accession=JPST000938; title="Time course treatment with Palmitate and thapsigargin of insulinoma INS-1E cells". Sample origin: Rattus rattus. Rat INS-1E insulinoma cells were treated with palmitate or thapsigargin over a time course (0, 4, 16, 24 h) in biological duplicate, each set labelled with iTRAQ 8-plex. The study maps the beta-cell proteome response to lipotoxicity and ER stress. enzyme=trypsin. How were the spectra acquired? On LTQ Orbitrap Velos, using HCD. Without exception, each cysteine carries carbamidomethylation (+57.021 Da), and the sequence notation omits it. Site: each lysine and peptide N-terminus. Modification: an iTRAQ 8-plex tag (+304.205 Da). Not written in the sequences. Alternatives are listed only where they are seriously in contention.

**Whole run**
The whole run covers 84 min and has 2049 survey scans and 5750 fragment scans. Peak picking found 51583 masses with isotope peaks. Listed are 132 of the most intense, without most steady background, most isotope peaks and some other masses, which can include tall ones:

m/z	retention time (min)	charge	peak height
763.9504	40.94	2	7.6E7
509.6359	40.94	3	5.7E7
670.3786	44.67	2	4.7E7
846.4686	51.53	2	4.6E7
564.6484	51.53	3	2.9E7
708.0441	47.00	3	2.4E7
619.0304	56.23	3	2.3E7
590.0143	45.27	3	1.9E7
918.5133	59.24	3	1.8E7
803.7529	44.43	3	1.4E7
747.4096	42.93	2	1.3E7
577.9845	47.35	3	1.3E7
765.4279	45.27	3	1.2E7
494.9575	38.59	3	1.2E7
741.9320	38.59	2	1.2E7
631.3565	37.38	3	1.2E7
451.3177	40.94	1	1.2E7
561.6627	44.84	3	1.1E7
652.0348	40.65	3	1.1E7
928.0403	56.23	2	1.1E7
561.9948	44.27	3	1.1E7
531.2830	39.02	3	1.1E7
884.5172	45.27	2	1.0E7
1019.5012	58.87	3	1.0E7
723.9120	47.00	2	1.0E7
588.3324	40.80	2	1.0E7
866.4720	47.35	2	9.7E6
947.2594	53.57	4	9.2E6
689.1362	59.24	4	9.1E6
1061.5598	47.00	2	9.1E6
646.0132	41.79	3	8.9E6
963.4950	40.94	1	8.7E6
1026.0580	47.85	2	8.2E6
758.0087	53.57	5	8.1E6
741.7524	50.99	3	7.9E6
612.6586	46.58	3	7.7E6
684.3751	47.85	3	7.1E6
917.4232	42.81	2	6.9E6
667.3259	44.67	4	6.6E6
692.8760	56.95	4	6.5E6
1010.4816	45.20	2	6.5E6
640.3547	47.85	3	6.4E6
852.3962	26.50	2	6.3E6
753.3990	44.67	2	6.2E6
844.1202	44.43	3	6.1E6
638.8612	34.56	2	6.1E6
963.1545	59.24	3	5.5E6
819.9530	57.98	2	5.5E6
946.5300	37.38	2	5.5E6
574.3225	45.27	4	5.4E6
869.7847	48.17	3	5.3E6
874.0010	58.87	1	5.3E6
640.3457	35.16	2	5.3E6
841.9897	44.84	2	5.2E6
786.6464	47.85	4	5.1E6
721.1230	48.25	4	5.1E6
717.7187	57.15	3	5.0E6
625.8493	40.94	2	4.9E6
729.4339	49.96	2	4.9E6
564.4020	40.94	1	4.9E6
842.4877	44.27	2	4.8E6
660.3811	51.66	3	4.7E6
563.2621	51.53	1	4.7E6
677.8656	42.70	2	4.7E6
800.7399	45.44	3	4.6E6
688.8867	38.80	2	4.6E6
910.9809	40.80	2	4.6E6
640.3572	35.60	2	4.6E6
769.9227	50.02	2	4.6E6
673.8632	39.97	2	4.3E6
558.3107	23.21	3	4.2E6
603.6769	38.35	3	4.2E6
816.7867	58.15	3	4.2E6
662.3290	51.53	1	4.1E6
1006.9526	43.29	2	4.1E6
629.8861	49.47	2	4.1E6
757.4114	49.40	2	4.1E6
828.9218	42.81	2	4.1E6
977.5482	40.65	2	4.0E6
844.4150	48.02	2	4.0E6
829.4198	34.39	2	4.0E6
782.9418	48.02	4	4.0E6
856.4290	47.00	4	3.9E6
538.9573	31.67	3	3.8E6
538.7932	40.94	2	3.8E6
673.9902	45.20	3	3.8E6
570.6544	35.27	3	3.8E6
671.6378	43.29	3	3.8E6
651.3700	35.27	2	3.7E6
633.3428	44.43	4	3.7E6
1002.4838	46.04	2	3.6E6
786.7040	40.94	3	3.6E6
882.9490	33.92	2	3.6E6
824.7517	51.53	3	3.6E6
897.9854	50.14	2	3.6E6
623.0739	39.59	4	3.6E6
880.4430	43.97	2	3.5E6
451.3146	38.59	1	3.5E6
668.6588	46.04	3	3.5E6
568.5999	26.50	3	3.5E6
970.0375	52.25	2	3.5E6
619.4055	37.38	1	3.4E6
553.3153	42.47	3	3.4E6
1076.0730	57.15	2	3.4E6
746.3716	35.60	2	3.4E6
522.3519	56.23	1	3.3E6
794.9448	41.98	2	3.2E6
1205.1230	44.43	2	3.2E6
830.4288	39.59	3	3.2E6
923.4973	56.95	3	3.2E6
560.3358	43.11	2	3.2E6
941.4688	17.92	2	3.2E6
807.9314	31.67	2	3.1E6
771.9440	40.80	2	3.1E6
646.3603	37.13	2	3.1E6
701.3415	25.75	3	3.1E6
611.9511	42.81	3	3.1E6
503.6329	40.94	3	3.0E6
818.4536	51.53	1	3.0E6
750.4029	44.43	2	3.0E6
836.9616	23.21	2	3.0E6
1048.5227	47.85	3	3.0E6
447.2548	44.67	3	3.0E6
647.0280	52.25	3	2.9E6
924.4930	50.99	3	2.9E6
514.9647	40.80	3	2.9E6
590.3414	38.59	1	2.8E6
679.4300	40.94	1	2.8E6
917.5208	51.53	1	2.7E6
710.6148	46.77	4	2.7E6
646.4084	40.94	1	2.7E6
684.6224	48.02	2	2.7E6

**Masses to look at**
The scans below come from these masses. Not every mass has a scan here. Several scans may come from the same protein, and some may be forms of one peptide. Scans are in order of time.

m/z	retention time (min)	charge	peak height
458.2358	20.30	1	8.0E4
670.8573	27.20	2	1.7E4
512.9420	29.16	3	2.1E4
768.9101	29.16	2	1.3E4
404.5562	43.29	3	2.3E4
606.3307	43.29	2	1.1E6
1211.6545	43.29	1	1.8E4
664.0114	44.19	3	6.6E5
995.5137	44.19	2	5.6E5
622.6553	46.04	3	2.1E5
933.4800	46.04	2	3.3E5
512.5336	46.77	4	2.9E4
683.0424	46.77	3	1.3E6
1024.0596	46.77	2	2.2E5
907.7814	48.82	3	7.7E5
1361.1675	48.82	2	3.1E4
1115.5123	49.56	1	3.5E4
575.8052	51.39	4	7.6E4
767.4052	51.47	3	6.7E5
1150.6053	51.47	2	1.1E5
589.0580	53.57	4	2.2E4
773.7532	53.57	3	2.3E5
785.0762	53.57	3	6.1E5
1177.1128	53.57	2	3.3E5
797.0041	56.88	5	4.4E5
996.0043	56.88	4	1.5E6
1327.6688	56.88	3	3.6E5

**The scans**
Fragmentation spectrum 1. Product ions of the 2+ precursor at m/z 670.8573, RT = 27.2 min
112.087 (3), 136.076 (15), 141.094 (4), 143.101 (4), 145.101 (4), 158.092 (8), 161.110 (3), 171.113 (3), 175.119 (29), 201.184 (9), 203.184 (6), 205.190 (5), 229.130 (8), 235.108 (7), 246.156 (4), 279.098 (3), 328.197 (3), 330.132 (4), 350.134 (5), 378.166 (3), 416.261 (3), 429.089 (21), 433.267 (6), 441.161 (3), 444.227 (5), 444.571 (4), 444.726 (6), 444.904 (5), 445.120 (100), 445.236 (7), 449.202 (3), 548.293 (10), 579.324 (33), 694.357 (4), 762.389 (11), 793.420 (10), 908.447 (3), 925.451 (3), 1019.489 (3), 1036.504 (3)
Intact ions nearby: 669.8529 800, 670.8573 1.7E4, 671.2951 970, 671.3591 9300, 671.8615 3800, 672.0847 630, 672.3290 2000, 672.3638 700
Matched peaks:
- 112.087: immonium R-NH3
- 158.092: y1-NH3
- 175.119: y1
- 433.267: b1
- 908.447: y8
Possible sequences:
* QTLDFAGER - 85%
* QDTEFIQR - 10%
The fragments do not clearly separate these candidates.
From: RCG22515, isoform CRA_b (rCG_22515, A6IN96, Rattus norvegicus)

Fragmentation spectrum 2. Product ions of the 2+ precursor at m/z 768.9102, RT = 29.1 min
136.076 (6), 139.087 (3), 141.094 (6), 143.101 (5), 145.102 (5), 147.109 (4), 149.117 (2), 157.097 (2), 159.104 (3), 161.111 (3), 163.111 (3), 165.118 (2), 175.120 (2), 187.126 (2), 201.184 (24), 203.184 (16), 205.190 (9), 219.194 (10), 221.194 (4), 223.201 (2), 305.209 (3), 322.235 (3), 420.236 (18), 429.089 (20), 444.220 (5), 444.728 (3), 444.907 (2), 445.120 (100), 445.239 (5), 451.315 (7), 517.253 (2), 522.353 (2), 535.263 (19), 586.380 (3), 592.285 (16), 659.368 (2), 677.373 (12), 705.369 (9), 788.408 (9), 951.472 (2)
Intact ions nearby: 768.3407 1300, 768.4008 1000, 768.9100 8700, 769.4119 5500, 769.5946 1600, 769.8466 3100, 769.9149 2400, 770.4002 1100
Matched peaks:
- 136.076: immonium Y
- 305.209: cleaved tag
- 420.236: b1
- 451.315: y1
- 517.253: b2-H2O
- 522.353: y2
- 535.263: b2
- 592.285: b3
- 677.373: a4
- 705.369: b4
- 788.408: b5-CH4SO
- 951.472: b6-CH4SO
Possible sequences:
* DDGIM[Oxidation]YAK - 99%
From: Neutral cholesterol ester hydrolase 1 (Nceh1, B2GV54, Rattus norvegicus)

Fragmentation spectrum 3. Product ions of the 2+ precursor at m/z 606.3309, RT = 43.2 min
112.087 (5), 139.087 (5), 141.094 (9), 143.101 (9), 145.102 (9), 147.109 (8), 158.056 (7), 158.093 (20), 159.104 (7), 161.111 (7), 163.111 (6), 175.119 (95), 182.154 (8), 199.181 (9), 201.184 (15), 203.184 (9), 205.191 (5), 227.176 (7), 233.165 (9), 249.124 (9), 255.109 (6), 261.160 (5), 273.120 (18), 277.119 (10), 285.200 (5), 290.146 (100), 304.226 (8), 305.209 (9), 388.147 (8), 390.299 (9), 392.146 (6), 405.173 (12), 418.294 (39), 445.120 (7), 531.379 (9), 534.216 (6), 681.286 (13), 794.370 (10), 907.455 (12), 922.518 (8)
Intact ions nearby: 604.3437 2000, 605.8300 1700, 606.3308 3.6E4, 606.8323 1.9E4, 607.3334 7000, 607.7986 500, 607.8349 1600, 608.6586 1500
Matched peaks:
- 112.087: immonium R-NH3
- 158.093: y1-NH3
- 175.119: y1
- 233.165: int(IF-CO)
- 249.124: int(FE-CO)
- 261.160: int(IF)
- 273.120: y2-NH3
- 277.119: int(FE)
- 290.146: y2
- 305.209: cleaved tag
- 388.147: y3-NH3
- 390.299: a1
- 392.146: int(FED)
- 405.173: y3
- 418.294: b1
- 531.379: b2
- 534.216: y4
- 681.286: y5
- 794.370: y6
- 922.518: b5
Possible sequences:
* IIFEDDR - 99%
From: Adenosine 5'-monophosphoramidase HINT1 (Hint1, P62959, Rattus norvegicus)

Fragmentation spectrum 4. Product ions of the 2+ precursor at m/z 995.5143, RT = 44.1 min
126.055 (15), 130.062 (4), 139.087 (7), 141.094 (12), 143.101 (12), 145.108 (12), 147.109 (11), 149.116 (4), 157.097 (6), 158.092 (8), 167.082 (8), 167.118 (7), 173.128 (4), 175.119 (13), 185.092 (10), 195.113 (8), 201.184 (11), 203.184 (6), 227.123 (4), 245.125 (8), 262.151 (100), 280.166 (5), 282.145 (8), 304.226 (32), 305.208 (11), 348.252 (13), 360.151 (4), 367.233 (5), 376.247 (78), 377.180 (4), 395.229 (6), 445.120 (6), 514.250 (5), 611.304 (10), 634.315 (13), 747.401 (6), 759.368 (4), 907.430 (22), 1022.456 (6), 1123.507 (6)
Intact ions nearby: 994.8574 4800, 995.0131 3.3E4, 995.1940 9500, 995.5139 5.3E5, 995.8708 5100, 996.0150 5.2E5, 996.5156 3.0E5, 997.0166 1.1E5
Matched peaks:
- 157.097: int(PS-CO)
- 158.092: y1-NH3
- 167.082: int(PS-H2O)
- 167.118: int(PP-CO)
- 175.119: y1
- 185.092: int(PS)
- 195.113: int(PP)
- 245.125: y2-NH3
- 262.151: y2
- 282.145: int(PPS)
- 305.208: cleaved tag
- 348.252: a1
- 360.151: y3-NH3
- 376.247: b1
- 377.180: y3
- 395.229: int(PPSL)
- 514.250: int(PSLTD)
- 611.304: int(PPSLTD)
- 634.315: y6
- 747.401: y7
- 759.368: y14^2
- 907.430: y8
- 1022.456: y9
- 1123.507: y10
Possible sequences:
* APPPSLTDCIGTVDSR - 99%
From: Charged multivesicular body protein 5 (Chmp5, Q4QQV8, Rattus norvegicus)

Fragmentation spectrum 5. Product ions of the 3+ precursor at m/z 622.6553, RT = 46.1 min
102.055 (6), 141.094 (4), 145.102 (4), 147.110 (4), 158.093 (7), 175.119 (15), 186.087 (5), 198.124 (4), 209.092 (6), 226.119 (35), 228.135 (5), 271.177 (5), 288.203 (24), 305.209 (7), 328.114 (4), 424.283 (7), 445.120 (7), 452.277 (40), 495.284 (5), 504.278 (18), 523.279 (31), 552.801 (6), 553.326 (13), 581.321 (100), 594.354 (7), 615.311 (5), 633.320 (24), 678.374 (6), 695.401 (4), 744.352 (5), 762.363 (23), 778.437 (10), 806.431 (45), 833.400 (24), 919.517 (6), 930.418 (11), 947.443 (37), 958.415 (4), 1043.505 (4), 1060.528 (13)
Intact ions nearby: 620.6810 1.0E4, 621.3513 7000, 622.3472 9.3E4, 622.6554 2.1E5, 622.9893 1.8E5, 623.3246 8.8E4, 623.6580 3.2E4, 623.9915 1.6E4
Matched peaks:
- 102.055: immonium E
- 158.093: y1-NH3
- 175.119: y1
- 186.087: int(NA)
- 198.124: int(PQ-CO)
- 226.119: int(PQ)
- 228.135: int(IN)
- 271.177: y2-NH3
- 288.203: y2
- 305.209: cleaved tag
- 424.283: a1
- 452.277: b1
- 504.278: y4
- 553.326: a2
- 581.321: b2
- 615.311: y5-H2O
- 633.320: y5
- 678.374: b3
- 744.352: y6-H2O
- 762.363: y6
- 778.437: a4
- 806.431: b4
- 833.400: y7
- 919.517: b5
- 930.418: y8-NH3
- 947.443: y8
- 1043.505: y9-NH3
- 1060.528: y9
Possible sequences:
* FEPQINAEESEIR - 99%
From: Glycerol kinase (Gk, Q63060, Rattus norvegicus)

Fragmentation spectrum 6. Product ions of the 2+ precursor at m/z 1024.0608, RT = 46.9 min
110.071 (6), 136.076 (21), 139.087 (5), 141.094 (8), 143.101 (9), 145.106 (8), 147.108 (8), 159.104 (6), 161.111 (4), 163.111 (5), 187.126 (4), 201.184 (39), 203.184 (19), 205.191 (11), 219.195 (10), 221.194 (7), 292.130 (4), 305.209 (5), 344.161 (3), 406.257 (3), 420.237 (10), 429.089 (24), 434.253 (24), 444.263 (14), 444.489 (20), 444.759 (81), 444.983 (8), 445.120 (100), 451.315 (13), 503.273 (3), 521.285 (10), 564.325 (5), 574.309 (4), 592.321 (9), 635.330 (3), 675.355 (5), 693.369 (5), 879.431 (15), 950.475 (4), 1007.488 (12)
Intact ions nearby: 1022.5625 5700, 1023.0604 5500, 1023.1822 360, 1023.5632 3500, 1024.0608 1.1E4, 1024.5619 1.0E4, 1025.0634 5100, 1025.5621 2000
Matched peaks:
- 136.076: immonium Y
- 292.130: int(AGY)
- 305.209: cleaved tag
- 406.257: a1
- 434.253: b1
- 451.315: y1
- 503.273: b2-H2O
- 521.285: b2
- 564.325: a3
- 574.309: b3-H2O
- 592.321: b3
- 675.355: b4-H2O
- 693.369: b4
- 879.431: b6
- 950.475: b7
- 1007.488: b8
Possible sequences:
* ESATADAGYAILEK - 99%
From: RNA-binding protein 10 (Rbm10, P70501, Rattus norvegicus)

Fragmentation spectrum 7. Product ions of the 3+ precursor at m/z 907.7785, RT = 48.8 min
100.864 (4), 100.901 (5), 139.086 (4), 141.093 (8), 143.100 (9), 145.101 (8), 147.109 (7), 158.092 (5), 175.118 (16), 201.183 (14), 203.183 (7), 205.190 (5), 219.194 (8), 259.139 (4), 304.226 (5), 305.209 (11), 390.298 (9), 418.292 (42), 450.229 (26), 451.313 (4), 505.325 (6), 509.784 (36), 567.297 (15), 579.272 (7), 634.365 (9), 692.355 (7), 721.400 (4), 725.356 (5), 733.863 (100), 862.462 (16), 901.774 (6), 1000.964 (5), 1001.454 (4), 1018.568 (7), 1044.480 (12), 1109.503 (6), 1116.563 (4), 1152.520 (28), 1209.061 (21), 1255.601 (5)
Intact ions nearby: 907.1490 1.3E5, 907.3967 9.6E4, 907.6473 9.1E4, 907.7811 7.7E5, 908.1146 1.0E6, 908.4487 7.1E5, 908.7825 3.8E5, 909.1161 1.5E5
Matched peaks:
- 158.092: y1-NH3
- 175.118: y1
- 259.139: y2-NH3
- 305.209: cleaved tag
- 390.298: a1
- 418.292: b1
- 450.229: y4
- 505.325: b2
- 509.784: y9^2
- 567.297: y10^2
- 579.272: y5
- 634.365: b3
- 692.355: y6
- 721.400: b4
- 725.356: y13-NH3^2
- 733.863: y13^2
- 862.462: y8
- 901.774: precursor-H2O^3
- 1000.964: y18^2
- 1001.454: y18^2 M+1
- 1018.568: y9
- 1044.480: y19^2
- 1116.563: y10-NH3
- 1152.520: y21^2
- 1255.601: b9
Possible sequences:
* ISESGQFSDGFEDRGLLESSTR - 99%
From: Transmembrane protein 163 (Tmem163, A9CMA6, Rattus norvegicus)

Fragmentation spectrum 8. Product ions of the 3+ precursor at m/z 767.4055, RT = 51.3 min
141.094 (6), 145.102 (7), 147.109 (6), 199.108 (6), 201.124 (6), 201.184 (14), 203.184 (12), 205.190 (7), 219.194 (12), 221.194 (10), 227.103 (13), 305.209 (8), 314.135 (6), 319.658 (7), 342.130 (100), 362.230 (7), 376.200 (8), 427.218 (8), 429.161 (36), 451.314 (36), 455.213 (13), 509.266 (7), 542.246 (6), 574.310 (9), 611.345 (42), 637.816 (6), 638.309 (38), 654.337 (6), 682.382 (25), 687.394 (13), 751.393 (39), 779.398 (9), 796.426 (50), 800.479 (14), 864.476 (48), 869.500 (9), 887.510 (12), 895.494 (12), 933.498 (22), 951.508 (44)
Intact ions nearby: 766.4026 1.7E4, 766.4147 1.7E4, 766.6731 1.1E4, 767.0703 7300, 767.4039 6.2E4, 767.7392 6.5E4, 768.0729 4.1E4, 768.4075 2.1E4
Matched peaks:
- 199.108: int(PE-CO)
- 201.124: int(LS)
- 227.103: int(PE)
- 305.209: cleaved tag
- 314.135: int(SPE)
- 342.130: int(PED)
- 362.230: b1
- 427.218: int(LSPE)
- 429.161: int(SPED)
- 451.314: y1
- 455.213: int(PEDL)
- 509.266: b2
- 574.310: b3-CH4SO
- 611.345: y2
- 638.309: b3
- 682.382: y3
- 687.394: b4-CH4SO
- 751.393: b4
- 779.398: y4-NH3
- 796.426: y4
- 800.479: b5-CH4SO
- 864.476: b5
- 887.510: b6-CH4SO
- 895.494: y5
- 933.498: b6-H2O
- 951.508: b6
Possible sequences:
* GM[Oxidation]ELLSPEDLVNACK - 99%
From: Vacuolar protein-sorting-associated protein 36 (Vps36, P0C0A2, Rattus norvegicus)

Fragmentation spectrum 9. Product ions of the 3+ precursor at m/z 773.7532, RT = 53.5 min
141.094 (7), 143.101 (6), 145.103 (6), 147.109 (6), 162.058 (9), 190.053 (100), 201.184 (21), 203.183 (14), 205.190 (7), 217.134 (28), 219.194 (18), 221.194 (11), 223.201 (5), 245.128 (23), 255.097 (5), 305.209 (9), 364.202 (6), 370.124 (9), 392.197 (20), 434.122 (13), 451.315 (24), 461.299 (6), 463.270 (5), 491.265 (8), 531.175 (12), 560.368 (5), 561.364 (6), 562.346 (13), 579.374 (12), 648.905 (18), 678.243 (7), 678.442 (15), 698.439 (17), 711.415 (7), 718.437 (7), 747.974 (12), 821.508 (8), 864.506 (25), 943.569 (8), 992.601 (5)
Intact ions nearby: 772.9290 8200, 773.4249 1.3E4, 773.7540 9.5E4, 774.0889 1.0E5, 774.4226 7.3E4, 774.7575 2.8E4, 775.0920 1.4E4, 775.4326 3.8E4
Matched peaks: none made
Possible sequences: unknown

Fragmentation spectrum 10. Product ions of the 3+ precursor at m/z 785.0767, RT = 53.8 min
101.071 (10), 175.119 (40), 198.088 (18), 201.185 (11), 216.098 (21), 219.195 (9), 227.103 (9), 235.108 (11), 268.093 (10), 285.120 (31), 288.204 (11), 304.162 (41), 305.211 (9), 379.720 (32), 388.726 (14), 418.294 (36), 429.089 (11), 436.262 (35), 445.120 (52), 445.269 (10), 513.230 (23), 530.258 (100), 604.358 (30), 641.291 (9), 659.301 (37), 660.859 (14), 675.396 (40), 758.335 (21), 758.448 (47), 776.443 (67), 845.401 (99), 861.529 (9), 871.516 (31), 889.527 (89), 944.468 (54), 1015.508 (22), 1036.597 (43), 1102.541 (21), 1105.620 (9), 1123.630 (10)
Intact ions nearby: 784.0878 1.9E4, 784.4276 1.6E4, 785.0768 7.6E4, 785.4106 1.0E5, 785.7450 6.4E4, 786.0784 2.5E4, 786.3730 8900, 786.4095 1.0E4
Matched peaks:
- 101.071: immonium Q
- 175.119: y1
- 198.088: int(SQ-H2O)
- 216.098: int(SQ)
- 227.103: int(EP)
- 235.108: int(FS)
- 304.162: y2
- 305.211: cleaved tag
- 418.294: b1
- 513.230: y4-NH3
- 530.258: y4
- 604.358: b3
- 641.291: y5-H2O
- 659.301: y5
- 675.396: b4
- 776.443: b5
- 845.401: y7
- 861.529: a6
- 871.516: b6-H2O
- 889.527: b6
- 944.468: y8
- 1015.508: y9
- 1036.597: b7
- 1102.541: y10
- 1105.620: b8-H2O
- 1123.630: b8
Possible sequences:
* LGEATLFSQSAVSVEPEER - 99%
From: RCG55996 (rCG_55996, A6IAZ6, Rattus norvegicus)

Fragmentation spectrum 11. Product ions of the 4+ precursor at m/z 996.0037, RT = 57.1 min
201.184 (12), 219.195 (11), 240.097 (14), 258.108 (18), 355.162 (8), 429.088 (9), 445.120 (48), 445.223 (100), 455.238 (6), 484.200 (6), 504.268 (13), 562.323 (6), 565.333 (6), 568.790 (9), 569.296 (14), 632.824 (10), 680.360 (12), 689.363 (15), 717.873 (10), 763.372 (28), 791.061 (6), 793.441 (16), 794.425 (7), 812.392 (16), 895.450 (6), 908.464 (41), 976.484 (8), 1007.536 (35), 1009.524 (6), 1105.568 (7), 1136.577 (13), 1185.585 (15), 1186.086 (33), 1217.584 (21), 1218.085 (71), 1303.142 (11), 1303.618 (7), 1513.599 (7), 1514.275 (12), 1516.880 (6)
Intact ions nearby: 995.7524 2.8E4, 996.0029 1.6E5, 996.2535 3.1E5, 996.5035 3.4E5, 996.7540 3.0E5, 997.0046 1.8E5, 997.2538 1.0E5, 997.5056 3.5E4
Matched peaks:
- 355.162: int(PEQ)
- 484.200: int(PEQE)
- 565.333: b2
- 680.360: b3
- 763.372: y7
- 793.441: b4
- 908.464: b5
- 1007.536: b6
- 1136.577: b7
- 1185.585: y18-CH4SO^2
- 1186.086: y18-CH4SO^2 M+1
- 1217.584: y18^2
Possible sequences:
* LM[Oxidation]DLDVEQLGIPEQEYSCVVKM[Oxidation]PSGEFAR - 90%
From: Proliferating cell nuclear antigen (Pcna, P04961, Rattus norvegicus)

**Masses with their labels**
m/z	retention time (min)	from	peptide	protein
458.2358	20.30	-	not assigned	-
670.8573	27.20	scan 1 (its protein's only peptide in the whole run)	QTLDFAGER	RCG22515, isoform CRA_b (A6IN96) (rests on one peptide)
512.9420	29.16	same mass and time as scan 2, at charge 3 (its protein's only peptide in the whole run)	DDGIM[Oxidation]YAK	Nceh1 (rests on one peptide)
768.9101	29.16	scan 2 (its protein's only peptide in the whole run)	DDGIM[Oxidation]YAK	Nceh1 (rests on one peptide)
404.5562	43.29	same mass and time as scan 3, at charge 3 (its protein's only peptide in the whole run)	IIFEDDR	Hint1 (rests on one peptide)
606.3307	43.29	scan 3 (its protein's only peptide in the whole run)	IIFEDDR	Hint1 (rests on one peptide)
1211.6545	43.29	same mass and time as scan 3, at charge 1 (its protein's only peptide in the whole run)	IIFEDDR	Hint1 (rests on one peptide)
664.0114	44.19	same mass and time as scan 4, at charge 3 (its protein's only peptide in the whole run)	APPPSLTDCIGTVDSR	Chmp5 (rests on one peptide)
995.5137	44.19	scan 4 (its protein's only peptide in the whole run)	APPPSLTDCIGTVDSR	Chmp5 (rests on one peptide)
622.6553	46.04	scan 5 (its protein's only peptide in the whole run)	FEPQINAEESEIR	Gk (rests on one peptide)
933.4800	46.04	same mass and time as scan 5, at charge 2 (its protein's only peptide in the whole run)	FEPQINAEESEIR	Gk (rests on one peptide)
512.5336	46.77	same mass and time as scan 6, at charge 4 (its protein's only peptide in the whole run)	ESATADAGYAILEK	Rbm10 (rests on one peptide)
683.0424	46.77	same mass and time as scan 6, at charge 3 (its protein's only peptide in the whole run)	ESATADAGYAILEK	Rbm10 (rests on one peptide)
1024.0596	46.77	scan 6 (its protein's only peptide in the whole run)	ESATADAGYAILEK	Rbm10 (rests on one peptide)
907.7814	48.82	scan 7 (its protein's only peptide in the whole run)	ISESGQFSDGFEDRGLLESSTR	Tmem163 (rests on one peptide)
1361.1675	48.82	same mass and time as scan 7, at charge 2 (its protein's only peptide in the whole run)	ISESGQFSDGFEDRGLLESSTR	Tmem163 (rests on one peptide)
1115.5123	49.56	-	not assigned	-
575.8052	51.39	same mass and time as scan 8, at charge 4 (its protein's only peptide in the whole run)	GM[Oxidation]ELLSPEDLVNACK	Vps36 (rests on one peptide)
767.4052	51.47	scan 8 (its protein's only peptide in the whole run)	GM[Oxidation]ELLSPEDLVNACK	Vps36 (rests on one peptide)
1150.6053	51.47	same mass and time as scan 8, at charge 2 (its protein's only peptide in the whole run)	GM[Oxidation]ELLSPEDLVNACK	Vps36 (rests on one peptide)
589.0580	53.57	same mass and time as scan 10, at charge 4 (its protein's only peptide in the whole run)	LGEATLFSQSAVSVEPEER	RCG55996 (A6IAZ6) (rests on one peptide)
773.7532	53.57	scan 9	not assigned	-
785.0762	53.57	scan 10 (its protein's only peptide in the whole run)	LGEATLFSQSAVSVEPEER	RCG55996 (A6IAZ6) (rests on one peptide)
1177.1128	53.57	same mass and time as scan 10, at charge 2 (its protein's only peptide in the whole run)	LGEATLFSQSAVSVEPEER	RCG55996 (A6IAZ6) (rests on one peptide)
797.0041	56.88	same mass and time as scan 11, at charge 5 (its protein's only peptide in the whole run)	LM[Oxidation]DLDVEQLGIPEQEYSCVVKM[Oxidation]PSGEFAR	Pcna (rests on one peptide)
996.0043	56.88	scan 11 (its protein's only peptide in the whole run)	LM[Oxidation]DLDVEQLGIPEQEYSCVVKM[Oxidation]PSGEFAR	Pcna (rests on one peptide)
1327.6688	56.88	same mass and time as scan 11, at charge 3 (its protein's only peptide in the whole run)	LM[Oxidation]DLDVEQLGIPEQEYSCVVKM[Oxidation]PSGEFAR	Pcna (rests on one peptide)